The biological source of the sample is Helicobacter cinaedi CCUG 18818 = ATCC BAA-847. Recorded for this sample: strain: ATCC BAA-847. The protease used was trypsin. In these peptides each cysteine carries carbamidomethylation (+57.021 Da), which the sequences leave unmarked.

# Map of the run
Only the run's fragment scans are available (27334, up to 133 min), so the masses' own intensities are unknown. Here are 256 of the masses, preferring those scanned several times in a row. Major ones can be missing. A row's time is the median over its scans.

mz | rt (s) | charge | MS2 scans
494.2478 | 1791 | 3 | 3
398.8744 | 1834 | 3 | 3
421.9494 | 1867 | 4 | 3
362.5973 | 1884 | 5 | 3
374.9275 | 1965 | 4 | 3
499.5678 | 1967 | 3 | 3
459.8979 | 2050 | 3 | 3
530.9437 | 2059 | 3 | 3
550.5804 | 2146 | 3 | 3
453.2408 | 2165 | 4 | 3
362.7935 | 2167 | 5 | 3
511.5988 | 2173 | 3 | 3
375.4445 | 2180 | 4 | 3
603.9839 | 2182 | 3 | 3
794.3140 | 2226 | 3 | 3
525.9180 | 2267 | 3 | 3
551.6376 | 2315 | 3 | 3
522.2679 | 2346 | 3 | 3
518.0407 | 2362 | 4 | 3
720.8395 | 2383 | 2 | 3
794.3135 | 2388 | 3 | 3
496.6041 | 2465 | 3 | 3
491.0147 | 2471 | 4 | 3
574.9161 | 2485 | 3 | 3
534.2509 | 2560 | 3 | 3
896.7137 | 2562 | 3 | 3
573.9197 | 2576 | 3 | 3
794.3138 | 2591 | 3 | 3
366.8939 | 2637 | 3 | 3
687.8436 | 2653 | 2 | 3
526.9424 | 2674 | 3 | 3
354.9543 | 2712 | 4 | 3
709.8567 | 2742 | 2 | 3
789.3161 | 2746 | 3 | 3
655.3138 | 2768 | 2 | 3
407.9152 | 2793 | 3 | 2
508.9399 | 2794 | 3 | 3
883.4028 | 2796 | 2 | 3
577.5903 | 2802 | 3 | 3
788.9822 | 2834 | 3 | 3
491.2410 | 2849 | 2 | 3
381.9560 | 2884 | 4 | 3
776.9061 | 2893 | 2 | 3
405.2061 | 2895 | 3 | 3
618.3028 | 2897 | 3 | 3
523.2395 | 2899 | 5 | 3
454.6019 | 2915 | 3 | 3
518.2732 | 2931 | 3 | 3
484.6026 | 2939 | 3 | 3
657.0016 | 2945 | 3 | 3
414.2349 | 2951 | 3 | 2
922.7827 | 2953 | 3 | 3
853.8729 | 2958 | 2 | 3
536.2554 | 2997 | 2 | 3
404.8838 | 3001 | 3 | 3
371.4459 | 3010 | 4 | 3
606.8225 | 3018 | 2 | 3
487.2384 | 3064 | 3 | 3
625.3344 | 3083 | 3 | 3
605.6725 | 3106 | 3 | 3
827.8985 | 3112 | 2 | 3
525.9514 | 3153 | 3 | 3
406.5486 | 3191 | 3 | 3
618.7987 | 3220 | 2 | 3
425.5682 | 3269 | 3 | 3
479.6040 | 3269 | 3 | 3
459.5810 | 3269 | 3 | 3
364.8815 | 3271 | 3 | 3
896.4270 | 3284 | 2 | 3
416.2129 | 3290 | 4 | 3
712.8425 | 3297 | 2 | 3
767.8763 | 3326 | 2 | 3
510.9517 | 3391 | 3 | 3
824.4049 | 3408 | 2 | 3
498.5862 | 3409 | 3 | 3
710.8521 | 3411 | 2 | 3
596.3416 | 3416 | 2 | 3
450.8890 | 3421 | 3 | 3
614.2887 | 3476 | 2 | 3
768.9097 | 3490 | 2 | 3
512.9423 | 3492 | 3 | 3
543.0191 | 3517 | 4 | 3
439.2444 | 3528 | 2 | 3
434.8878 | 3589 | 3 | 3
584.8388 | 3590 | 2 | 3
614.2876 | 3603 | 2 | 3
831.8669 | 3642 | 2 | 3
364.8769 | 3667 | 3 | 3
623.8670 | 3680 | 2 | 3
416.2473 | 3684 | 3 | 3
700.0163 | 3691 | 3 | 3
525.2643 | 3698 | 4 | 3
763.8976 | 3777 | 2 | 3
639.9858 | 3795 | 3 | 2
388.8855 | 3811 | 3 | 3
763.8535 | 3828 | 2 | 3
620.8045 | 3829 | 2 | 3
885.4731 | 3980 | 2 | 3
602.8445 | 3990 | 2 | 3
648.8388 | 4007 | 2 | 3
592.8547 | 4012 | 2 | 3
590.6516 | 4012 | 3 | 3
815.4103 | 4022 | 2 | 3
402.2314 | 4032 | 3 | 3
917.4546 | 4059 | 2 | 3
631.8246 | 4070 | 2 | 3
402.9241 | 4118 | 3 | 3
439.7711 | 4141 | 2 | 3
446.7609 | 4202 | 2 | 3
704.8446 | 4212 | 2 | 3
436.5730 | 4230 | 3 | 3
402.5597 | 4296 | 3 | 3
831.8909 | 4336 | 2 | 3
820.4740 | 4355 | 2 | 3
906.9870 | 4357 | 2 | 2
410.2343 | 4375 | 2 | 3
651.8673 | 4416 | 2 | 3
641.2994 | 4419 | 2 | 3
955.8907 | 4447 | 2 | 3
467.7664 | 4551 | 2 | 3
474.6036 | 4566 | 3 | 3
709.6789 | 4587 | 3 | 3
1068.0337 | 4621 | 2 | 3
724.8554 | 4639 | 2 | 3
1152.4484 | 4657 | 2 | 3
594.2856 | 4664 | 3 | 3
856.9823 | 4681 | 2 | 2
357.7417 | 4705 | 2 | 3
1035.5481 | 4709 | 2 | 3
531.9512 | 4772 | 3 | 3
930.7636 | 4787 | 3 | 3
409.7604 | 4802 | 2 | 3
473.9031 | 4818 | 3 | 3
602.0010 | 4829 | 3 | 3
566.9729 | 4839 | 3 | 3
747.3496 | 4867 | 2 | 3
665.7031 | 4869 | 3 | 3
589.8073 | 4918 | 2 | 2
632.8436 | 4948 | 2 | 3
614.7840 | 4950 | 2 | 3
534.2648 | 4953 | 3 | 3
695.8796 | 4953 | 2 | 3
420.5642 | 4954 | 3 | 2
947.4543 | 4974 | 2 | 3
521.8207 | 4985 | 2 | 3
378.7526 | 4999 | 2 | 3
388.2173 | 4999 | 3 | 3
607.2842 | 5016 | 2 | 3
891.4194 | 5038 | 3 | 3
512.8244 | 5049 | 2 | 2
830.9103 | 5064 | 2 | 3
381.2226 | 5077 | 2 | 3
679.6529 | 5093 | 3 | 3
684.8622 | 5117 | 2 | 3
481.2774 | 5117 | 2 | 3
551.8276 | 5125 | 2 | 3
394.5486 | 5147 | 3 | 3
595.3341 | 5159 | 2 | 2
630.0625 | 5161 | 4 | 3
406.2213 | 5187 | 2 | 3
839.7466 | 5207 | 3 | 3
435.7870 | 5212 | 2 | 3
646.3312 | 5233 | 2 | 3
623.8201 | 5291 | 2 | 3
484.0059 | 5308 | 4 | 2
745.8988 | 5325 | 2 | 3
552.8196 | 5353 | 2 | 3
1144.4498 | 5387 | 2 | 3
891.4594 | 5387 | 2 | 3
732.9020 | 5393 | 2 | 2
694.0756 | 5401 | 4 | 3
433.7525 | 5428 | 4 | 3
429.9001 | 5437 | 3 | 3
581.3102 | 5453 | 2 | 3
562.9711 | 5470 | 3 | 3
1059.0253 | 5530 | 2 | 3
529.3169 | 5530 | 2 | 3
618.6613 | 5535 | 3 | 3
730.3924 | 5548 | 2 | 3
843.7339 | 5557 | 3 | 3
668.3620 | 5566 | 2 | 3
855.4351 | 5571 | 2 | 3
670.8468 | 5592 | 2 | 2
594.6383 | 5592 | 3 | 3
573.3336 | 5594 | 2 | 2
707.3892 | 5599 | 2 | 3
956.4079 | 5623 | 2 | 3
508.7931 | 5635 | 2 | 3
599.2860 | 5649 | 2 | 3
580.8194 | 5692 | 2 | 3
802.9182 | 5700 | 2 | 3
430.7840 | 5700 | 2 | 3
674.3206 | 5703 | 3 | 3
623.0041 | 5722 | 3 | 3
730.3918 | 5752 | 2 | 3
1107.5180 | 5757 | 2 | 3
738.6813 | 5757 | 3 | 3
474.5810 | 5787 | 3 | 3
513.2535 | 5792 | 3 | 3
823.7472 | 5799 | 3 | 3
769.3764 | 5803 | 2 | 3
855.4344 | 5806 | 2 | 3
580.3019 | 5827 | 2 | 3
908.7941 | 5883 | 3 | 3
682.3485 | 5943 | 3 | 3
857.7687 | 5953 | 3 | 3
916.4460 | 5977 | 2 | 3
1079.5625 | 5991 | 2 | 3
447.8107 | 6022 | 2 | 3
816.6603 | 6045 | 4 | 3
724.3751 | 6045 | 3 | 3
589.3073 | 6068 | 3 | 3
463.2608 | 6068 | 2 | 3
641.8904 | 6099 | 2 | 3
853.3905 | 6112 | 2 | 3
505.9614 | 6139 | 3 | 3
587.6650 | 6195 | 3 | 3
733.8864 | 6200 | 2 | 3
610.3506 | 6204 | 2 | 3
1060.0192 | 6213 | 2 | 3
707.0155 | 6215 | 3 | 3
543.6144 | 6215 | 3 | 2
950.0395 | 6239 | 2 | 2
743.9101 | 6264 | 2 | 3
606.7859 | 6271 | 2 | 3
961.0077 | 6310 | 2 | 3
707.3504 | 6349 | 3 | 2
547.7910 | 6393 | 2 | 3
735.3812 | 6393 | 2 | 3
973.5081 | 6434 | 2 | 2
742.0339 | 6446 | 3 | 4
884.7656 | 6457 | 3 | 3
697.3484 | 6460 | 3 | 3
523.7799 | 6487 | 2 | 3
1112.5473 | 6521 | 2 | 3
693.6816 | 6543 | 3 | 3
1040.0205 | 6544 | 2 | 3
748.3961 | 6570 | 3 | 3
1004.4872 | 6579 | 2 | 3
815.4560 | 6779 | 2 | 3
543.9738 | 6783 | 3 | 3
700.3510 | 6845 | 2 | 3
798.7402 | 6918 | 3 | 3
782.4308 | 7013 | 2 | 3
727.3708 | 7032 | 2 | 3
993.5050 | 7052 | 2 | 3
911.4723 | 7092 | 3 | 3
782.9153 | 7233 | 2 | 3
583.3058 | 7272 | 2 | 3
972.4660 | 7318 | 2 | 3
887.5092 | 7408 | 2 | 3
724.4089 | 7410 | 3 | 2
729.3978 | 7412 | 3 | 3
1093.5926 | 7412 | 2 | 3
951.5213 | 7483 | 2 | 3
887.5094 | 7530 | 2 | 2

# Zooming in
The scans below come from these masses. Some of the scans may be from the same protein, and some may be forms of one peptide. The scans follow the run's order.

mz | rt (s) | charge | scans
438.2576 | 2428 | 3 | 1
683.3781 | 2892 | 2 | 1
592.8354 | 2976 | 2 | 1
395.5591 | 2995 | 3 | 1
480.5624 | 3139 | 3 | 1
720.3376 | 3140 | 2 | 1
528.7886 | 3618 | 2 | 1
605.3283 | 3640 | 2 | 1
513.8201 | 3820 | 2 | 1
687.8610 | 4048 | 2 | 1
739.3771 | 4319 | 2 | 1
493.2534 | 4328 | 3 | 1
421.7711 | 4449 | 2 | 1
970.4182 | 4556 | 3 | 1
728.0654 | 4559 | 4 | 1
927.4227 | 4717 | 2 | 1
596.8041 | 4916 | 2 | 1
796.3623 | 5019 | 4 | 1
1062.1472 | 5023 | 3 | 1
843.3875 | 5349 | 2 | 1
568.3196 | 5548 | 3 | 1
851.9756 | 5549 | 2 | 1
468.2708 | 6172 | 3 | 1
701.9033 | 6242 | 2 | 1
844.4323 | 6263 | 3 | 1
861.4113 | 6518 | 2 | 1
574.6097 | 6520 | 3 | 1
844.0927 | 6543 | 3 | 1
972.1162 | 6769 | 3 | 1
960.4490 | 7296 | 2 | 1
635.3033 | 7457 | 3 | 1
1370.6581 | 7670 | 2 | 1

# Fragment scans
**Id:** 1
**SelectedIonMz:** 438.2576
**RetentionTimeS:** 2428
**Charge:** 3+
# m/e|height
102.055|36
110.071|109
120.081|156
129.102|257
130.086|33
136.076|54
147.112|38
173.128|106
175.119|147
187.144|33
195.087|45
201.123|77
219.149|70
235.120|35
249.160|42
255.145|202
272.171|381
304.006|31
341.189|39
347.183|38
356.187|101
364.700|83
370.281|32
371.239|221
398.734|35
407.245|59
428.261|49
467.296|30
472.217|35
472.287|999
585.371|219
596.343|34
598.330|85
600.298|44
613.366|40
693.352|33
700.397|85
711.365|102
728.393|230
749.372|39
Possible identities: {"KKLNEDITVPR": 0.99}
Peaks accounted for: 472.287 = y4; 272.171 = y2; 129.102 = b2 2+; 728.393 = b6; 371.239 = y3; 585.371 = y5; 255.145 = y2-NH3; 175.119 = y1; 173.128 = internal-TV-CO; 711.365 = b6-NH3; 356.187 = b6-NH3 2+; 700.397 = y6; 364.700 = b6 2+; 201.123 = internal-TV; 613.366 = b5; 102.055 = imm(E); 596.343 = b5-NH3; 370.281 = b3; 467.296 = b4-NH3

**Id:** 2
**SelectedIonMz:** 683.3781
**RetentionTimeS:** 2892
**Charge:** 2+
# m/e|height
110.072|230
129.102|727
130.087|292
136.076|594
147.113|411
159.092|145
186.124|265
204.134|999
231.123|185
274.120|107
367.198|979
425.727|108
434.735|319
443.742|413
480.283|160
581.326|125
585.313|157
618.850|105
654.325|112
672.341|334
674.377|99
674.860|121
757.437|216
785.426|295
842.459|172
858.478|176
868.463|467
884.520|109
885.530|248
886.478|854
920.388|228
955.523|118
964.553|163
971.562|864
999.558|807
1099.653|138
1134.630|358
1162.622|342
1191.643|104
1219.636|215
Possible identities: {"RNVSQSITIYGK": 0.99}
Peaks accounted for: 204.134 = y2; 367.198 = y3; 971.562 = a9; 886.478 = b8; 999.558 = b9; 129.102 = y1-H2O; 136.076 = imm(Y); 868.463 = b8-H2O; 443.742 = b8 2+; 147.113 = y1; 1134.630 = a10; 1162.622 = b10; 672.341 = b6; 434.735 = b8-H2O 2+; 785.426 = b7; 130.087 = y1-NH3; 186.124 = y2-H2O; 757.437 = a7; 1219.636 = b11; 858.478 = a8; 480.283 = y4; 585.313 = b5; 581.326 = y5; 674.860 = prec-NH3 2+; 1191.643 = y11-H2O; 674.377 = prec-H2O 2+

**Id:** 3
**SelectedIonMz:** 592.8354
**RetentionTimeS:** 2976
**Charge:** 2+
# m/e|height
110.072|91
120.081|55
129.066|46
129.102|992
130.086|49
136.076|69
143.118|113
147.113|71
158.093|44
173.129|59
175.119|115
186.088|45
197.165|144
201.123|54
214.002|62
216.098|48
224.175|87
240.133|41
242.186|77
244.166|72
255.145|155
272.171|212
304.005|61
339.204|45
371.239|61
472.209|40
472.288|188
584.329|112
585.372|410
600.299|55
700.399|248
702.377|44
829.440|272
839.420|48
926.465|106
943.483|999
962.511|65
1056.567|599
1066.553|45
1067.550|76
Compared with scan 1, the neutral mass is about 128.09 Da lighter. The peaks in common include scan 1's y1, y2, y3, y4, y5 and y6. Moved by the same mass: scan 1's b3 to 242.186 (b2 here), b6 to 600.299 (b5 here).
Possible identities: {"KLNEDITVPR": 0.99}
Peaks accounted for: 943.483 = y8; 1056.567 = y9; 585.372 = y5; 829.440 = y7; 700.399 = y6; 272.171 = y2; 472.288 = y4; 255.145 = y2-NH3; 175.119 = y1; 926.465 = y8-NH3; 224.175 = b2-H2O; 242.186 = b2; 371.239 = y3; 173.129 = internal-TV-CO; 600.299 = b5; 201.123 = internal-TV; 339.204 = b3-NH3; 158.093 = y1-NH3

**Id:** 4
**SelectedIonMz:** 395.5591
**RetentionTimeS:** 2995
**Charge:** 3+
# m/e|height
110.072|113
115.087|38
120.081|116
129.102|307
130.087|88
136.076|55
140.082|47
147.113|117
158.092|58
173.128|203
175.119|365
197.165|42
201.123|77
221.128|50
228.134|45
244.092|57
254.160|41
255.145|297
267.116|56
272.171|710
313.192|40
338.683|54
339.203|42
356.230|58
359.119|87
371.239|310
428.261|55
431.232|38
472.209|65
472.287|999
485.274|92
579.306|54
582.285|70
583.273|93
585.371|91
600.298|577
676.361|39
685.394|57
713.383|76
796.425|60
Same neutral mass as scan 3, in a different charge state and at about the same time. Recurring here: scan 3's b5, y1, y2, y3, y4 and y5.
Possible identities: {"KLNEDITVPR": 0.99}
Peaks accounted for: 472.287 = y4; 272.171 = y2; 600.298 = b5; 175.119 = y1; 371.239 = y3; 255.145 = y2-NH3; 173.128 = internal-TV-CO; 583.273 = b5-NH3; 485.274 = b4; 585.371 = y5; 359.119 = internal-NED; 201.123 = internal-TV; 713.383 = b6; 582.285 = b5-H2O; 796.425 = b7-H2O; 356.230 = b3; 158.092 = y1-NH3; 244.092 = internal-NE; 228.134 = y4-NH3 2+; 339.203 = b3-NH3; 254.160 = y2-H2O

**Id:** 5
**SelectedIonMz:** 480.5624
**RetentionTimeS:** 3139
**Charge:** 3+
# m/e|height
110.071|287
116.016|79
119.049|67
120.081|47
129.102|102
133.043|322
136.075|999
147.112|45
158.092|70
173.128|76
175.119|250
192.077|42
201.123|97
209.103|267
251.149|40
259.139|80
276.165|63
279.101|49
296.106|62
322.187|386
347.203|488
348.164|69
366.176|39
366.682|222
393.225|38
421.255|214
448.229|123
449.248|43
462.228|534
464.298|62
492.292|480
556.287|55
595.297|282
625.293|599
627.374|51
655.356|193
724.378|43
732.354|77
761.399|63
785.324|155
Possible identities: {"AHLVAYCYDATR": 0.99}
Peaks accounted for: 136.075 = imm(Y); 625.293 = y5; 462.228 = y4; 347.203 = y3; 492.292 = b5; 322.187 = b3; 133.043 = imm(C(cam)); 110.071 = imm(H); 209.103 = b2; 175.119 = y1; 421.255 = b4; 655.356 = b6; 785.324 = y6; 259.139 = y2-NH3; 158.092 = y1-NH3; 276.165 = y2; 464.298 = a5; 251.149 = internal-HL

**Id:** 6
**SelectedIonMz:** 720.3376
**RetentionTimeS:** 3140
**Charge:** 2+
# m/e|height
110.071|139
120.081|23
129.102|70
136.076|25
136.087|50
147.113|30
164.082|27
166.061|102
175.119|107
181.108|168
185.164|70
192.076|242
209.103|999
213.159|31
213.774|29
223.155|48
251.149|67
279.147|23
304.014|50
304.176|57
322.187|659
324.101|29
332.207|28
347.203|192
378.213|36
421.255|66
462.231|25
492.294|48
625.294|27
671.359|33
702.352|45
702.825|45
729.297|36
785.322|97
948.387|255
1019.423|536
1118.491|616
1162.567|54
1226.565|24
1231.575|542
Same neutral mass as scan 5, in a different charge state and at about the same time. Recurring here: scan 5's b3, b4, b5, y1, y3, y4, y5 and y6.
Possible identities: {"AHLVAYCYDATR": 0.99}
Peaks accounted for: 209.103 = b2; 322.187 = b3; 1118.491 = y9; 1231.575 = y10; 1019.423 = y8; 948.387 = y7; 347.203 = y3; 181.108 = a2; 110.071 = imm(H); 175.119 = y1; 785.322 = y6; 185.164 = internal-LV-CO; 251.149 = internal-HL; 421.255 = b4; 304.176 = b3-H2O; 223.155 = internal-HL-CO; 492.294 = b5; 213.159 = internal-LV; 324.101 = internal-YC; 625.294 = y5; 462.231 = y4; 136.076 = imm(Y)

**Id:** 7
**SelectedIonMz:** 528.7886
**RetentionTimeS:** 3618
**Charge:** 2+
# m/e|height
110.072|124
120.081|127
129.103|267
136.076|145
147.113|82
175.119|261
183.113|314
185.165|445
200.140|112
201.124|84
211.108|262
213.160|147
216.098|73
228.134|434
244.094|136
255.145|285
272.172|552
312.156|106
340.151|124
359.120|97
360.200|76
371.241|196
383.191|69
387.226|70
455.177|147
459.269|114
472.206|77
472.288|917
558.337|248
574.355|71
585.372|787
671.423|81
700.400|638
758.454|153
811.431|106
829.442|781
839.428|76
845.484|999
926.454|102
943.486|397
Against scan 4, the neutral mass is about 128.09 Da lighter. Shared peaks include scan 4's y1, y2, y3, y4 and y5. Shifted by that mass: that scan's b3 to 228.134 (b2 here), b5 to 472.206 (b4 here).
Possible identities: {"LNEDITVPR": 0.99}
Peaks accounted for: 472.288 = y4; 585.372 = y5; 829.442 = y7; 700.400 = y6; 272.172 = y2; 228.134 = b2; 943.486 = y8; 183.113 = internal-TV-H2O; 255.145 = y2-NH3; 211.108 = b2-NH3; 175.119 = y1; 371.241 = y3; 455.177 = b4-NH3; 244.094 = internal-NE; 340.151 = b3-NH3; 200.140 = a2; 811.431 = y7-H2O; 926.454 = y8-NH3; 359.120 = internal-NED; 201.124 = internal-TV; 472.206 = b4; 216.098 = internal-NE-CO

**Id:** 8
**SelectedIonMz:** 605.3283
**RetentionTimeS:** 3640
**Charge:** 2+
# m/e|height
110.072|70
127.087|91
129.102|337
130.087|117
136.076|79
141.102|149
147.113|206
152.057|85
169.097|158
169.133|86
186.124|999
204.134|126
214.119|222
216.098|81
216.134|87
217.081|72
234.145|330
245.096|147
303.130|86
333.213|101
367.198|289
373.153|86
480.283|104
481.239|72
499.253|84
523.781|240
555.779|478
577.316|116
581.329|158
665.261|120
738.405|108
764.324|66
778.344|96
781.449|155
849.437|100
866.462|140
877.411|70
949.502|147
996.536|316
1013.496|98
Against scan 2, the neutral mass is about 156.10 Da lighter. Recurring here: that scan's y1, y2, y3, y4 and y5.
Possible identities: {"NVSQSITIYGK": 0.99}
Peaks accounted for: 186.124 = a2; 129.102 = y1-H2O; 996.536 = y9; 367.198 = y3; 214.119 = b2; 147.113 = y1; 581.329 = y5; 781.449 = y7; 204.134 = y2; 130.087 = y1-NH3; 480.283 = y4; 303.130 = internal-SQS; 216.098 = internal-SQ; 136.076 = imm(Y)
Apparently also in the isolation window: VPM[+15.9949]QYEIVSK (2+), giving 234.145 = y2; 333.213 = y3; 738.405 = y6; 764.324 = b6; 866.462 = y7; 877.411 = b7; 1013.496 = y8

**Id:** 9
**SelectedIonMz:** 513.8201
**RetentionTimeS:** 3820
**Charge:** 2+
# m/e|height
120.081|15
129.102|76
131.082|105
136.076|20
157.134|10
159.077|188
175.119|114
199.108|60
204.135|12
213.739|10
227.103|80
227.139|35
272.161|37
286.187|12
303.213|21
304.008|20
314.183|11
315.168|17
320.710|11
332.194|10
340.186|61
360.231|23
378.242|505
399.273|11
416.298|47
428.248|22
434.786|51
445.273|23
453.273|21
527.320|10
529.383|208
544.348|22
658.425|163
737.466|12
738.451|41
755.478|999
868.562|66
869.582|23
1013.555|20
Possible identities: {"SALPELLKR": 0.99}
Peaks accounted for: 755.478 = y6; 378.242 = y6 2+; 529.383 = y4; 159.077 = b2; 658.425 = y5; 175.119 = y1; 131.082 = a2; 227.103 = internal-PE; 868.562 = y7; 340.186 = internal-LPE; 199.108 = internal-PE-CO; 434.786 = y7 2+; 416.298 = y3; 738.451 = y6-NH3; 272.161 = b3; 453.273 = internal-LPEL; 303.213 = y2; 737.466 = y6-H2O; 286.187 = y2-NH3; 399.273 = y3-NH3; 320.710 = y5-H2O 2+

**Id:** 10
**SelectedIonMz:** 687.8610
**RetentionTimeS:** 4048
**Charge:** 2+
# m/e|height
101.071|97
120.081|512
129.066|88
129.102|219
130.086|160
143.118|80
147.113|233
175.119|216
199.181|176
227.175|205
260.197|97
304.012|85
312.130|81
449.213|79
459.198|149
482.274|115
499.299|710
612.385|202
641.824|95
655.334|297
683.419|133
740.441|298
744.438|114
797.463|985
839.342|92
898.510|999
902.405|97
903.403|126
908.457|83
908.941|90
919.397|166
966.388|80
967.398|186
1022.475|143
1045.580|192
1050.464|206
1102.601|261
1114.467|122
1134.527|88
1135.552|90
Possible identities: {"GAGSGFTGGALPVQR": 0.99}
Peaks accounted for: 898.510 = y9; 797.463 = y8; 499.299 = y4; 120.081 = imm(F); 740.441 = y7; 1102.601 = y11; 175.119 = y1; 612.385 = y5; 1045.580 = y10; 459.198 = b6-H2O; 683.419 = y6; 482.274 = y4-NH3; 101.071 = a2; 129.066 = b2; 312.130 = b5-H2O

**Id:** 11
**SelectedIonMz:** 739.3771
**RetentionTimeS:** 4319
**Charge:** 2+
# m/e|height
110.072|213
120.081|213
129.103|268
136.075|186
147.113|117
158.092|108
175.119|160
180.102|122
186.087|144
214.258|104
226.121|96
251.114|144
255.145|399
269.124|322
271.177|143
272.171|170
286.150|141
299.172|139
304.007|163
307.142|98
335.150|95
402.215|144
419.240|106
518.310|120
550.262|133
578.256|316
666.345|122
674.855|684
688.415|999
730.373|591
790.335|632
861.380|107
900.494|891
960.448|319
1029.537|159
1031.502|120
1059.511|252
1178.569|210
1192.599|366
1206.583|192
Possible identities: {"ERYEPDAVVFPR": 0.99}
Peaks accounted for: 688.415 = y6; 900.494 = y8; 674.855 = y11 2+; 790.335 = b6; 730.373 = prec-H2O 2+; 255.145 = y2-NH3; 1192.599 = y10; 269.124 = b2-NH3; 960.448 = b8; 578.256 = b4; 1059.511 = b9; 120.081 = imm(F); 1206.583 = b10; 136.075 = imm(Y); 272.171 = y2; 175.119 = y1; 1029.537 = y9; 402.215 = y3-NH3; 286.150 = b2; 550.262 = a4; 666.345 = y11-NH3 2+; 518.310 = y4; 158.092 = y1-NH3; 861.380 = b7; 419.240 = y3

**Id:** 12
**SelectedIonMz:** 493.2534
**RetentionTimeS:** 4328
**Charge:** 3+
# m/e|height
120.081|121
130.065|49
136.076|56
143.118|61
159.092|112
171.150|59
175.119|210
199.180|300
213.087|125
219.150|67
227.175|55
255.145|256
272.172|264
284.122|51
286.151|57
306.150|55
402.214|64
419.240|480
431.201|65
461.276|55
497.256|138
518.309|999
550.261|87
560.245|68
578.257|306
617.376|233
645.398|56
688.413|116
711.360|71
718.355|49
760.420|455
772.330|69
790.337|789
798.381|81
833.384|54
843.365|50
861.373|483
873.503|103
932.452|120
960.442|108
Same neutral mass as scan 11, in a different charge state and at about the same time. Shared peaks include that scan's b6, b7, b8, y1, y2, y3, y4 and y6.
Possible identities: {"ERYEPDAVVFPR": 0.99}
Peaks accounted for: 518.309 = y4; 790.337 = b6; 861.373 = b7; 419.240 = y3; 578.257 = b4; 272.172 = y2; 255.145 = y2-NH3; 617.376 = y5; 175.119 = y1; 213.087 = internal-PD; 120.081 = imm(F); 932.452 = a8; 688.413 = y6; 960.442 = b8; 550.261 = a4; 772.330 = b6-H2O; 560.245 = b4-H2O; 431.201 = b3-H2O; 402.214 = y3-NH3; 286.151 = b2; 136.076 = imm(Y); 833.384 = a7; 284.122 = internal-PDA; 843.365 = b7-H2O

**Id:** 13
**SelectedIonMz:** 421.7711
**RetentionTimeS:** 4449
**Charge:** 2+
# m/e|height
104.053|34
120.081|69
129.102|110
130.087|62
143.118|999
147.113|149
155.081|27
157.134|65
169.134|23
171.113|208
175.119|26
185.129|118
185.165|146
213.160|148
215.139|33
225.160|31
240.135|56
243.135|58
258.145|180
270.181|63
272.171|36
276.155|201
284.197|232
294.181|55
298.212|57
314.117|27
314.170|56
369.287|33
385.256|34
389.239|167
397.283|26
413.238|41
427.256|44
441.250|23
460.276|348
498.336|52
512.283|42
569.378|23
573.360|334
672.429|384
Possible identities: {"GIVLALEK": 0.99}
Peaks accounted for: 143.118 = a2; 672.429 = y6; 460.276 = y4; 573.360 = y5; 284.197 = internal-VLA; 171.113 = b2; 276.155 = y2; 258.145 = y2-H2O; 389.239 = y3; 147.113 = y1; 213.160 = internal-IV; 185.165 = internal-IV-CO; 185.129 = internal-LA; 129.102 = y1-H2O; 157.134 = internal-LA-CO; 270.181 = b3; 130.087 = y1-NH3; 243.135 = internal-LE; 298.212 = internal-LAL; 314.170 = internal-ALE; 427.256 = internal-LALE; 215.139 = internal-LE-CO; 397.283 = internal-IVLA

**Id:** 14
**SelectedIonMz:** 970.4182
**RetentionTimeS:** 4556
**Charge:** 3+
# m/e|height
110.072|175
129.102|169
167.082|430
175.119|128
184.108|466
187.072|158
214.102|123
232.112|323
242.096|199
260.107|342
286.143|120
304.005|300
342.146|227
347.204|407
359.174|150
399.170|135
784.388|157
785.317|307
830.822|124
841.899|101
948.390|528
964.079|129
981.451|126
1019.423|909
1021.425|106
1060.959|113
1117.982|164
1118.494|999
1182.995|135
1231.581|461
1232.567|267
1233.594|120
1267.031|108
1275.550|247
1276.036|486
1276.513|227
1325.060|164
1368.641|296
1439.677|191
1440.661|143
Possible identities: {"QMVGEENCYDDKAHLVAYCYDATR picked at isotope +1": 0.98}
Peaks accounted for: 1118.494 = y9; 1019.423 = y8; 948.390 = y7; 1231.581 = y10; 347.204 = y3; 260.107 = b2; 232.112 = a2; 785.317 = y6; 1368.641 = y11; 1275.550 = y21 2+; 342.146 = b3-NH3; 242.096 = b2-H2O; 1439.677 = y12; 110.072 = imm(H); 1325.060 = y22 2+; 1117.982 = y18 2+; 187.072 = internal-GE; 784.388 = y13 2+; 359.174 = b3; 399.170 = b4-NH3; 964.079 = prec-H2O 3+; 175.119 = y1; 830.822 = b14-NH3 2+; 1060.959 = y17 2+; 1267.031 = y21-NH3 2+; 841.899 = y14 2+

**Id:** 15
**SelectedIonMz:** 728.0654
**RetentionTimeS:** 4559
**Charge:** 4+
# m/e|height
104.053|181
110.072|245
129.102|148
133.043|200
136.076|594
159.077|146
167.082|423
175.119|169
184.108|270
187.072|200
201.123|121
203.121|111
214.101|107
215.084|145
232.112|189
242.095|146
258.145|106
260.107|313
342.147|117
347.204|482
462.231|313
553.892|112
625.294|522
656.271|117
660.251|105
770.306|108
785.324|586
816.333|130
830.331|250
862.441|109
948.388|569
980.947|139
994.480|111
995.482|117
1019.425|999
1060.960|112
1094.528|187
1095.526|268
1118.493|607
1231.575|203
Possible identities: {"QMVGEENCYDDKAHLVAYCYDATR picked at isotope +1": 0.90}
Peaks accounted for: 1019.425 = y8; 1118.493 = y9; 136.076 = imm(Y); 785.324 = y6; 948.388 = y7; 625.294 = y5; 347.204 = y3; 462.231 = y4; 260.107 = b2; 830.331 = b14-H2O 2+; 110.072 = imm(H); 1231.575 = y10; 187.072 = internal-GE; 133.043 = imm(C(cam)); 232.112 = a2; 104.053 = imm(M); 175.119 = y1; 159.077 = internal-GE-CO; 242.095 = b2-H2O; 656.271 = b6-H2O; 342.147 = b3-NH3; 1060.960 = y17 2+

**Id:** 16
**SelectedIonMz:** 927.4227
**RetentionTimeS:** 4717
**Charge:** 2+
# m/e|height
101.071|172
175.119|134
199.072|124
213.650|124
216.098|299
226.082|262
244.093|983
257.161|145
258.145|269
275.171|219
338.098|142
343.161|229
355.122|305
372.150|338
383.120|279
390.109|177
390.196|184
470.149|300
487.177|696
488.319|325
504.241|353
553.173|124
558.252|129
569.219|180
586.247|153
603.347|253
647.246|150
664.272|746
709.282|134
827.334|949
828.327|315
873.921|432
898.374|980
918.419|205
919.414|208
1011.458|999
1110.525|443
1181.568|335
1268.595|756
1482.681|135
Possible identities: {"NEQDVSAVLAYCNDQK": 0.99}
Peaks accounted for: 1011.458 = y8; 244.093 = b2; 898.374 = y7; 827.334 = y6; 1268.595 = y11; 664.272 = y5; 487.177 = b4; 1110.525 = y9; 504.241 = y4; 372.150 = b3; 1181.568 = y10; 355.122 = b3-NH3; 470.149 = b4-NH3; 216.098 = a2; 258.145 = y2-NH3; 226.082 = b2-H2O; 343.161 = internal-QDV; 275.171 = y2; 918.419 = prec-H2O 2+; 390.196 = y3; 569.219 = b5-NH3; 390.109 = internal-CND; 101.071 = imm(Q); 586.247 = b5; 647.246 = y5-NH3; 257.161 = y2-H2O; 1482.681 = y13; 558.252 = a5; 553.173 = internal-YCND

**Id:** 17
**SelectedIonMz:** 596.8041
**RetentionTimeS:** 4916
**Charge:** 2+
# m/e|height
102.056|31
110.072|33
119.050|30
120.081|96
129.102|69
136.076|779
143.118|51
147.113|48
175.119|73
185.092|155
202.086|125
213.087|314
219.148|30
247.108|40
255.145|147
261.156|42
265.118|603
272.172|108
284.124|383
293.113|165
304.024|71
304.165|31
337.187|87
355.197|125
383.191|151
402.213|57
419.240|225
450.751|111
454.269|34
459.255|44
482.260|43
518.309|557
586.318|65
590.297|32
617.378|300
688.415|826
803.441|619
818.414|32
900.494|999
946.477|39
Compared with scan 12, the neutral mass is about 285.14 Da lighter. The peaks in common include that scan's y1, y2, y3, y4, y5 and y6. Shifted by that mass: scan 12's b4 to 293.113 (b2 here).
Possible identities: {"YEPDAVVFPR": 0.99}
Peaks accounted for: 900.494 = y8; 688.415 = y6; 136.076 = imm(Y); 803.441 = y7; 265.118 = a2; 518.309 = y4; 284.124 = internal-PDA; 213.087 = internal-PD; 617.378 = y5; 419.240 = y3; 293.113 = b2; 185.092 = internal-PD-CO; 383.191 = internal-PDAV; 255.145 = y2-NH3; 450.751 = y8 2+; 272.172 = y2; 120.081 = imm(F); 175.119 = y1; 402.213 = y3-NH3; 482.260 = internal-PDAVV; 102.056 = imm(E)

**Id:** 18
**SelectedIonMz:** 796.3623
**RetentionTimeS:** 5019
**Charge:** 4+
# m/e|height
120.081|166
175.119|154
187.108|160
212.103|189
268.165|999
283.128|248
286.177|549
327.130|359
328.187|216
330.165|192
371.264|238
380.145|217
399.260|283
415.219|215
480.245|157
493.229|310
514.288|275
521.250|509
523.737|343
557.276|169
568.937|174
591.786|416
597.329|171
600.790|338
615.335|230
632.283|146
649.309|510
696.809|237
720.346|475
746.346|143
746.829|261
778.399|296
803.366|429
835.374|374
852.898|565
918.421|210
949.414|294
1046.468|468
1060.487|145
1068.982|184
Possible identities: {"IPCFGHTGDGNVHVNVMVSDPNDAQSMQR": 0.90}
Peaks accounted for: 852.898 = b16 2+; 649.309 = y5; 521.250 = y4; 720.346 = y6; 1046.468 = y9; 803.366 = b15 2+; 835.374 = y7; 327.130 = internal-DPN; 523.737 = y9 2+; 949.414 = y8; 696.809 = b13 2+; 918.421 = b17 2+; 212.103 = internal-PN; 1068.982 = b20 2+; 568.937 = b16 3+; 120.081 = imm(F); 187.108 = internal-VS; 175.119 = y1; 632.283 = y5-NH3; 746.346 = b14 2+

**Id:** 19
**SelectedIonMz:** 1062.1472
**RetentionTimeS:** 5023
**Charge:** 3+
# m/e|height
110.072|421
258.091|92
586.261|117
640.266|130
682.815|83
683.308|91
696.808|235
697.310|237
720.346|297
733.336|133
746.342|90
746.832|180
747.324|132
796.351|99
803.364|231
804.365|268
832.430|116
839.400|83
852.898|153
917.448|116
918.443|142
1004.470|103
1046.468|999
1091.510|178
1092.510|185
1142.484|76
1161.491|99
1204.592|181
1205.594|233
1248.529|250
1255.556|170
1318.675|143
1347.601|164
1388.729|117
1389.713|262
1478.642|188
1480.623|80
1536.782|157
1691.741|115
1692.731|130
Possible identities: {"IPCFGHTGDGNVHVNVMVSDPNDAQSMQR picked at isotope +2": 0.90}
Peaks accounted for: 1046.468 = y9; 110.072 = imm(H); 720.346 = y6; 1248.529 = y11; 697.310 = b13 2+ 13C; 696.808 = b13 2+; 803.364 = b15 2+; 1478.642 = y13; 1255.556 = b12; 1347.601 = y12; 852.898 = b16 2+; 1692.731 = y15 13C; 1691.741 = y15; 1161.491 = y10; 258.091 = internal-PC; 746.342 = b14 2+

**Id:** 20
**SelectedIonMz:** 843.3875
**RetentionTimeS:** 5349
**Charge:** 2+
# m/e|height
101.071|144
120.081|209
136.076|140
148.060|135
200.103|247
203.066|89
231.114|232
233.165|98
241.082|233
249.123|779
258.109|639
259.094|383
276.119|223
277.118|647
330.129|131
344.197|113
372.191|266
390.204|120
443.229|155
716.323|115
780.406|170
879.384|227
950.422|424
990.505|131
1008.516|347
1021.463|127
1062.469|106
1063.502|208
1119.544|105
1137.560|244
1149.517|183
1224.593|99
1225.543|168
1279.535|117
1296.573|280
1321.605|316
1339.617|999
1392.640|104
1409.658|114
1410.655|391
Possible identities: {"EFIAYRLDESDAQE": 0.99}
Peaks accounted for: 1339.617 = b11; 249.123 = a2; 277.118 = b2; 258.109 = y2-H2O; 1410.655 = b12; 259.094 = y2-NH3; 1008.516 = b8; 1321.605 = b11-H2O; 1296.573 = y11; 372.191 = b3-H2O; 200.103 = internal-AQ; 1137.560 = b9; 276.119 = y2; 120.081 = imm(F); 780.406 = b6; 1225.543 = y10; 443.229 = b4-H2O; 101.071 = imm(Q); 136.076 = imm(Y); 148.060 = y1; 330.129 = y3-NH3; 990.505 = b8-H2O; 390.204 = b3; 1279.535 = y11-NH3; 1409.658 = y12; 1062.469 = y9; 1119.544 = b9-H2O; 1392.640 = b12-H2O; 1224.593 = b10; 203.066 = internal-SD

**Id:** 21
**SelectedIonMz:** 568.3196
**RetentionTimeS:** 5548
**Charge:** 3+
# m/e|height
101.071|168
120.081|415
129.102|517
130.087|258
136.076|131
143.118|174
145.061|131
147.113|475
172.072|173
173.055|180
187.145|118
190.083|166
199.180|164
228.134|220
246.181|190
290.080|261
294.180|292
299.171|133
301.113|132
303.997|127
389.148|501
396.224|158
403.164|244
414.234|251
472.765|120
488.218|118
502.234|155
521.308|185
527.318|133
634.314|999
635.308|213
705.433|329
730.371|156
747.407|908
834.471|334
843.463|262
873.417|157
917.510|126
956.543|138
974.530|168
Possible identities: {"GDKIITTGGLICEVVK": 0.99}
Peaks accounted for: 747.407 = y6; 129.102 = y1-H2O; 389.148 = internal-CEV; 147.113 = y1; 843.463 = b9; 290.080 = internal-CE; 130.087 = y1-NH3; 414.234 = b4; 403.164 = internal-ICE; 228.134 = internal-GGL; 246.181 = y2; 173.055 = b2; 974.530 = y9; 396.224 = b4-H2O; 502.234 = internal-ICEV; 956.543 = b10; 527.318 = b5; 145.061 = a2; 917.510 = y8; 488.218 = internal-CEVV

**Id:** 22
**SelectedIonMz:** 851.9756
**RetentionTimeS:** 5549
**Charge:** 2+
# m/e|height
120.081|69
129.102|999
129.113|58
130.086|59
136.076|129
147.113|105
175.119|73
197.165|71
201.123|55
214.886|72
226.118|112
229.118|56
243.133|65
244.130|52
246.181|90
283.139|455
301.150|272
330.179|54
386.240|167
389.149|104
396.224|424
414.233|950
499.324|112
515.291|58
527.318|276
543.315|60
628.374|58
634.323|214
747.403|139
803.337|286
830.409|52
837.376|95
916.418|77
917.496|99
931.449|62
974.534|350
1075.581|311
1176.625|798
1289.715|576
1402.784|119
The same neutral mass as scan 21, in a different charge state and at about the same time. Shared peaks include scan 21's b4, b5, y1, y2, y6 and y9.
Possible identities: {"GDKIITTGGLICEVVK": 0.99}
Peaks accounted for: 129.102 = y1-H2O; 414.233 = b4; 1176.625 = y11; 1289.715 = y12; 283.139 = b3-H2O; 396.224 = b4-H2O; 974.534 = y9; 1075.581 = y10; 527.318 = b5; 301.150 = b3; 634.323 = y5; 386.240 = a4; 747.403 = y6; 1402.784 = y13; 499.324 = a5; 147.113 = y1; 389.149 = internal-CEV; 246.181 = y2; 130.086 = y1-NH3; 628.374 = b6; 229.118 = internal-EV; 201.123 = internal-EV-CO; 244.130 = internal-DK

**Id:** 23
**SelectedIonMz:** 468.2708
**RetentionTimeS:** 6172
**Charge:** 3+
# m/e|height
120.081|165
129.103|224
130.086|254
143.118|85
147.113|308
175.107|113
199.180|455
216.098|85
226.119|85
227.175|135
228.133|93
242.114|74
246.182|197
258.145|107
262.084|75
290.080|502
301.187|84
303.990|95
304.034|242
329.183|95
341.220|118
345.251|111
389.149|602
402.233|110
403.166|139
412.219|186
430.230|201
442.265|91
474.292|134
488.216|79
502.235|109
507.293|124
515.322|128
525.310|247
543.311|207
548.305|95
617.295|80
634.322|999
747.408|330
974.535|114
Against scan 22, the neutral mass is about 300.15 Da lighter. The peaks in common include that scan's y1, y2, y5, y6 and y9. Moved by the same mass: scan 22's b5 to 227.175 (b2 here).
Possible identities: {"IITTGGLICEVVK": 0.99}
Peaks accounted for: 634.322 = y5; 389.149 = internal-CEV; 290.080 = internal-CE; 199.180 = a2; 747.408 = y6; 147.113 = y1; 130.086 = y1-NH3; 129.103 = y1-H2O; 543.311 = b6; 246.182 = y2; 403.166 = internal-ICE; 227.175 = b2; 474.292 = y4; 515.322 = a6; 341.220 = internal-GGLI; 974.535 = y9; 345.251 = y3; 502.235 = internal-ICEV; 329.183 = internal-TGGL; 228.133 = internal-GGL; 216.098 = internal-TGG; 617.295 = y5-NH3; 488.216 = internal-CEVV; 262.084 = internal-CE-CO

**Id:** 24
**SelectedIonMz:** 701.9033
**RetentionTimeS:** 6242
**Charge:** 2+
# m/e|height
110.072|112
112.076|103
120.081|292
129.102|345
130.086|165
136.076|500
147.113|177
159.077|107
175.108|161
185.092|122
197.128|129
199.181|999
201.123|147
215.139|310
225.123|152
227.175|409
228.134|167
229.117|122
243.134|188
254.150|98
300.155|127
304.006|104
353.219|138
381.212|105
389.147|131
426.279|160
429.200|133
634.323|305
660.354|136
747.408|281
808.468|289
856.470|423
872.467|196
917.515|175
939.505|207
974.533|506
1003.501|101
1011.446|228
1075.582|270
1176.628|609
The same neutral mass as scan 23, at another charge. The peaks in common include scan 23's b2, y1, y5, y6 and y9.
Possible identities: {"IITTGGLICEVVK": 0.99}
Peaks accounted for: 199.181 = a2; 1176.628 = y11; 974.533 = y9; 227.175 = b2; 129.102 = y1-H2O; 215.139 = internal-IT; 634.323 = y5; 747.408 = y6; 1075.582 = y10; 147.113 = y1; 917.515 = y8; 228.134 = internal-GGL; 130.086 = y1-NH3; 201.123 = internal-EV-CO; 389.147 = internal-CEV; 197.128 = internal-IT-H2O; 229.117 = internal-EV; 159.077 = internal-TG

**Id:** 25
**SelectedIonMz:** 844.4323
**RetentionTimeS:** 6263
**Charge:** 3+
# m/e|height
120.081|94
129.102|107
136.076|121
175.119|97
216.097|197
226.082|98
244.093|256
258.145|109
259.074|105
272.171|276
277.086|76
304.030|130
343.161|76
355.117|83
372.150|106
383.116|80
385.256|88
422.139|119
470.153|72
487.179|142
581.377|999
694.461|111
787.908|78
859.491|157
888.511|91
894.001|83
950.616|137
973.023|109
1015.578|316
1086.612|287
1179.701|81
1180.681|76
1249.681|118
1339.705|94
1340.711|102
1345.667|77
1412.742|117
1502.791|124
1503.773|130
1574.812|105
Possible identities: {"NEQDVSAVLAYCN[+0.9840]DQKIPVIPR picked at isotope +1": 0.55, "NEQDVSAVLAYCNDQKIPVIPR picked at isotope +2": 0.30}
The 1 Da shift has two readings: isotope or deamidation.
Fragments explained for the leading candidate: 581.377 = y5; 272.171 = y2; 244.093 = b2; 216.097 = a2; 487.179 = b4; 950.616 = y8; 1503.773 = y12; 136.076 = imm(Y); 694.461 = y6; 973.023 = y17 2+; 258.145 = internal-VSA; 372.150 = b3; 1574.812 = y13; 1340.711 = y11; 226.082 = b2-H2O; 175.119 = y1; 385.256 = y3; 787.908 = y13 2+; 343.161 = internal-QDV; 1180.681 = y10; 470.153 = b4-NH3

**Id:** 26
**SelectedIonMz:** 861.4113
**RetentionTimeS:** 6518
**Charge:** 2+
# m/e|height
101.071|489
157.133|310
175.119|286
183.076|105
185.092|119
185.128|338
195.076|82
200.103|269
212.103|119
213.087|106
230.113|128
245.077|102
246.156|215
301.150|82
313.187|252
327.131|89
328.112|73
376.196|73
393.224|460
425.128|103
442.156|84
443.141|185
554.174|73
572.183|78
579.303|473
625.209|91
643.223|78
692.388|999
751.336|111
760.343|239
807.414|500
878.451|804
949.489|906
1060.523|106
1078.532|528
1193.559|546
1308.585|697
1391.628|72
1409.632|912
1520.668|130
Possible identities: {"IAQTDDEAADLWFAR": 0.99}
Peaks accounted for: 692.388 = y5; 1409.632 = y12; 949.489 = y8; 878.451 = y7; 1308.585 = y11; 1193.559 = y10; 1078.532 = y9; 807.414 = y6; 101.071 = imm(Q); 579.303 = y4; 393.224 = y3; 185.128 = b2; 157.133 = a2; 175.119 = y1; 200.103 = internal-AQ; 313.187 = b3; 760.343 = y13-H2O 2+; 246.156 = y2; 1520.668 = y13-NH3; 230.113 = internal-QT; 212.103 = internal-QT-H2O; 1060.523 = y9-H2O; 245.077 = internal-DE; 301.150 = internal-AQT; 376.196 = y3-NH3; 1391.628 = y12-H2O

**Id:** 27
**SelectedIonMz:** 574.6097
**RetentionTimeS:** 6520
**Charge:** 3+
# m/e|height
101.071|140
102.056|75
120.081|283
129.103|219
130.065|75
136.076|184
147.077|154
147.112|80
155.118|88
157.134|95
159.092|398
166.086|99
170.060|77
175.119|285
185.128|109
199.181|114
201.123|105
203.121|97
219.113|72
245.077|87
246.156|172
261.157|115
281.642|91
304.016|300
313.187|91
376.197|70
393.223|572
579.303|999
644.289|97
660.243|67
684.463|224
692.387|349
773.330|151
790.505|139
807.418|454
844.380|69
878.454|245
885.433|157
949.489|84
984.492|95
Same neutral mass as scan 26, at another charge and at about the same time. Shared peaks include scan 26's y1, y2, y3, y4, y5, y6, y7 and y8.
Possible identities: {"IAQTDDEAADLWFAR": 0.99}
Peaks accounted for: 579.303 = y4; 393.223 = y3; 807.418 = y6; 159.092 = imm(W); 692.387 = y5; 175.119 = y1; 120.081 = imm(F); 878.454 = y7; 246.156 = y2; 773.330 = b7; 101.071 = imm(Q); 185.128 = b2; 644.289 = b6; 157.134 = a2; 313.187 = b3; 281.642 = y4-NH3 2+; 245.077 = internal-DE; 949.489 = y8; 102.056 = imm(E); 219.113 = internal-FA; 376.197 = y3-NH3

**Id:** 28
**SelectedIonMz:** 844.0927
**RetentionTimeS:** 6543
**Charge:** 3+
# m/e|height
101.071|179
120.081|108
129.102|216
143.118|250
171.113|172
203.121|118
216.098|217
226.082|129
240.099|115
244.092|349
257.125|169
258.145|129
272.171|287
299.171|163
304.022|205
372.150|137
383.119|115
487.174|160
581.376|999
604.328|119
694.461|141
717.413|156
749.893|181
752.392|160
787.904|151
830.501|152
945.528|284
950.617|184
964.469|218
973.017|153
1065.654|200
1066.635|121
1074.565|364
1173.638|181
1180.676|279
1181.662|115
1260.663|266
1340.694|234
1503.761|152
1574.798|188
Against scan 16, this peptide measures about 676.43 Da heavier. The peaks in common include scan 16's b2, b3 and b4. Shifted by that mass: scan 16's y4 to 1180.676 (y10 here), y5 to 1340.694 (y11 here), y6 to 1503.761 (y12 here), y7 to 1574.798 (y13 here).
Possible identities: {"NEQDVSAVLAYCN[+0.9840]DQKIPVIPR": 0.95}
Peaks accounted for: 581.376 = y5; 244.092 = b2; 272.171 = y2; 1180.676 = y10; 143.118 = internal-AV-CO; 1340.694 = y11; 216.098 = a2; 1065.654 = y9; 1574.798 = y13; 950.617 = y8; 101.071 = imm(Q); 171.113 = internal-AV; 752.392 = y12 2+; 487.174 = b4; 973.017 = y17 2+; 1503.761 = y12; 787.904 = y13 2+; 694.461 = y6; 372.150 = b3; 258.145 = internal-VSA; 226.082 = b2-H2O

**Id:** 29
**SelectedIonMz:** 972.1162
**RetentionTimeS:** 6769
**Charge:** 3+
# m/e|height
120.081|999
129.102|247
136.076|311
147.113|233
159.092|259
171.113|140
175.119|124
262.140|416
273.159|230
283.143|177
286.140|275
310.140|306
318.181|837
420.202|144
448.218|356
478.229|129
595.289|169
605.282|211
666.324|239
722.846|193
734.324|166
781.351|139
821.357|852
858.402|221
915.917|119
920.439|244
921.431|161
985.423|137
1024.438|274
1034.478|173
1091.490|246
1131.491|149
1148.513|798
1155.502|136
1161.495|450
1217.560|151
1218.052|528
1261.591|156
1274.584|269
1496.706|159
Possible identities: {"GLFYPPDPASQEYSTLGGNVSENAGGMR": 0.90}
Peaks accounted for: 120.081 = imm(F); 821.357 = y8; 318.181 = b3; 1148.513 = y12; 136.076 = imm(Y); 310.140 = internal-PPD; 1091.490 = y11; 605.282 = y6; 1034.478 = y10; 734.324 = y7; 1261.591 = y13; 1217.560 = y24 2+; 1131.491 = y12-NH3; 420.202 = y4; 171.113 = b2; 478.229 = internal-PPDPA; 175.119 = y1
Apparently also in the isolation window: LDGVDGLLHNEDAFWDK (2+), giving 147.113 = y1; 262.140 = y2; 286.140 = b3; 448.218 = y3; 595.289 = y4; 666.324 = y5; 781.351 = y6; 1024.438 = y8; 1161.495 = y9; 1274.584 = y10; 1496.706 = b14

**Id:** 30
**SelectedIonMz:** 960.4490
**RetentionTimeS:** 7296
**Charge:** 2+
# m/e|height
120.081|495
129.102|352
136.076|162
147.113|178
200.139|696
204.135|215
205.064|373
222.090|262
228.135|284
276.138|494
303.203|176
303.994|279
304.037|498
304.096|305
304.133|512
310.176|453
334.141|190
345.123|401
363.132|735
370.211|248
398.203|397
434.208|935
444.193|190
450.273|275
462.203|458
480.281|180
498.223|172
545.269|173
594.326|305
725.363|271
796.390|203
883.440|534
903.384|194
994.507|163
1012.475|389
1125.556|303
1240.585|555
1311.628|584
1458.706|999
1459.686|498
Possible identities: {"SAM[+15.9949]GVFADIESAMNAVYK": 0.99}
Peaks accounted for: 1458.706 = y13; 434.208 = a5; 363.132 = b4; 1311.628 = y12; 1240.585 = y11; 883.440 = y8; 304.133 = internal-M[+15.9949]GV; 120.081 = imm(F); 462.203 = b5; 310.176 = y2; 345.123 = b4-H2O; 398.203 = b5-CH4SO; 1012.475 = y9; 205.064 = internal-M[+15.9949]G; 129.102 = y1-H2O; 594.326 = y5; 1125.556 = y10; 725.363 = y6; 796.390 = y7; 444.193 = b5-H2O; 334.141 = internal-FAD; 480.281 = y4; 147.113 = y1; 545.269 = b6-CH4SO; 498.223 = y9-NH3 2+; 136.076 = imm(Y)

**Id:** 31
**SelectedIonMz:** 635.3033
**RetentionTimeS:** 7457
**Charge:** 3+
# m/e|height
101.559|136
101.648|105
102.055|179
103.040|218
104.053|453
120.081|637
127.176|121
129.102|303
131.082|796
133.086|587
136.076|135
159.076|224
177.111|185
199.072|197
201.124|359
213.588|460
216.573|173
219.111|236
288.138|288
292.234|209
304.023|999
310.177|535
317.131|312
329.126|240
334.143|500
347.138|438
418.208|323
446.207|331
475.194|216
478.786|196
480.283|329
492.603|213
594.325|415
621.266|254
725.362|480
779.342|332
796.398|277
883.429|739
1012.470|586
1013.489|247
Relative to scan 30, the neutral mass is about 16.00 Da lighter. Recurring here: scan 30's y2, y4, y5, y6, y7, y8 and y9. Shifted by that mass: that scan's b4 to 347.138, b5 to 446.207.
Possible identities: {"SAMGVFADIESAMNAVYK": 0.99}
Peaks accounted for: 131.082 = a2; 883.429 = y8; 120.081 = imm(F); 1012.470 = y9; 310.177 = y2; 725.362 = y6; 104.053 = imm(M); 347.138 = b4; 594.325 = y5; 779.342 = b8; 446.207 = b5; 480.283 = y4; 418.208 = a5; 129.102 = y1-H2O; 288.138 = internal-MGV; 796.398 = y7; 329.126 = b4-H2O; 219.111 = internal-FA; 159.076 = b2; 102.055 = imm(E); 136.076 = imm(Y)

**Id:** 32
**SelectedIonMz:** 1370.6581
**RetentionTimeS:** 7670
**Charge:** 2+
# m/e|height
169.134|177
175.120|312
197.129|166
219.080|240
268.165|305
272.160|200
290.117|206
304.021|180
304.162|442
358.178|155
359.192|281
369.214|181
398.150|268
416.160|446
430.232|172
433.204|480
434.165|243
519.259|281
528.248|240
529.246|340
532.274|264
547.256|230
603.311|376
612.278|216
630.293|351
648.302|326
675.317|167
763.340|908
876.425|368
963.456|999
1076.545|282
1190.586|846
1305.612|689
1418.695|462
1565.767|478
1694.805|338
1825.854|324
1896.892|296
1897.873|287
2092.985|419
Possible identities: {"SMASGITPVAMEFLDNLSICAVEER": 0.99}
Peaks accounted for: 963.456 = y8; 763.340 = y6; 1190.586 = y10; 1305.612 = y11; 433.204 = y3; 1565.767 = y13; 1418.695 = y12; 416.160 = b5-H2O; 304.162 = y2; 603.311 = y5; 876.425 = y7; 630.293 = b7-H2O; 529.246 = b6-H2O; 1694.805 = y14; 648.302 = b7; 1825.854 = y15; 175.120 = y1; 268.165 = internal-PVA; 1896.892 = y16; 1076.545 = y9; 359.192 = internal-SGIT; 519.259 = a6; 532.274 = y4; 528.248 = internal-PVAME; 219.080 = b2; 547.256 = b6; 290.117 = b3; 272.160 = internal-GIT; 369.214 = internal-GITP; 169.134 = internal-PV-CO; 675.317 = internal-PVAMEF; 197.129 = internal-PV

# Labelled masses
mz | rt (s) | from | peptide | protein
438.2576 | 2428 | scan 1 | KKLNEDITVPR | glcD
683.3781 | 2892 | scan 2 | RNVSQSITIYGK | glcD
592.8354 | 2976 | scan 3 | KLNEDITVPR | glcD
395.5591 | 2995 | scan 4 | KLNEDITVPR | glcD
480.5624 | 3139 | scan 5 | AHLVAYCYDATR | glcD
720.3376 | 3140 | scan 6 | AHLVAYCYDATR | glcD
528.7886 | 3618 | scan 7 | LNEDITVPR | glcD
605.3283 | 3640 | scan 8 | NVSQSITIYGK | glcD
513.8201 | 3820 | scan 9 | SALPELLKR | glcD
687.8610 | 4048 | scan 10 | GAGSGFTGGALPVQR | glcD
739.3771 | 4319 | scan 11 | ERYEPDAVVFPR | glcD
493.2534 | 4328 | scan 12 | ERYEPDAVVFPR | glcD
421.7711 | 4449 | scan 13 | GIVLALEK | glcD
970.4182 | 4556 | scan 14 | QMVGEENCYDDKAHLVAYCYDATR picked at isotope +1 | glcD
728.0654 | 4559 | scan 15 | QMVGEENCYDDKAHLVAYCYDATR picked at isotope +1 | glcD
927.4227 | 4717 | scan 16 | NEQDVSAVLAYCNDQK | glcD
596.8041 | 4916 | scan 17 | YEPDAVVFPR | glcD
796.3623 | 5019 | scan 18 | IPCFGHTGDGNVHVNVMVSDPNDAQSMQR | glcD
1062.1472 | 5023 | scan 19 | IPCFGHTGDGNVHVNVMVSDPNDAQSMQR picked at isotope +2 | glcD
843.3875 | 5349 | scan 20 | EFIAYRLDESDAQE | yajC
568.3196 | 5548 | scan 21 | GDKIITTGGLICEVVK | yajC
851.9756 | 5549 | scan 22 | GDKIITTGGLICEVVK | yajC
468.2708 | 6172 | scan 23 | IITTGGLICEVVK | yajC
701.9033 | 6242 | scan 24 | IITTGGLICEVVK | yajC
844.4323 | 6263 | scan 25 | NEQDVSAVLAYCN[+0.9840]DQKIPVIPR picked at isotope +1 (uncertain) | glcD
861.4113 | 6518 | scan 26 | IAQTDDEAADLWFAR | glcD
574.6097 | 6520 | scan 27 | IAQTDDEAADLWFAR | glcD
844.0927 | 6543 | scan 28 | NEQDVSAVLAYCN[+0.9840]DQKIPVIPR | glcD
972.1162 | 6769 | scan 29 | GLFYPPDPASQEYSTLGGNVSENAGGMR | glcD
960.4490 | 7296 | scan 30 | SAM[+15.9949]GVFADIESAMNAVYK | glcD
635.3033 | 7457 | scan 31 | SAMGVFADIESAMNAVYK | glcD
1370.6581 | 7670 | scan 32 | SMASGITPVAMEFLDNLSICAVEER | glcD

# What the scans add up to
- Scans 1, 2, 3, 4, 5, 6, 7, 8, 9, 10, 11, 12, 13, 14, 15, 16, 17, 18, 19, 25, 26, 27, 28, 29, 30, 31 and 32: 19 peptides of Glycolate oxidase (glcD, A0AAI8MPB1). These scans cover residues 12-92, 126-153, 222-264, 310-356 and 368-396 of its 464 residues.
- Scans 20, 21, 22, 23 and 24: 3 peptides of Sec translocon accessory complex subunit YajC (yajC, A0AAI8QGQ9). These scans cover residues 48-63 and 84-97 of its 97 residues.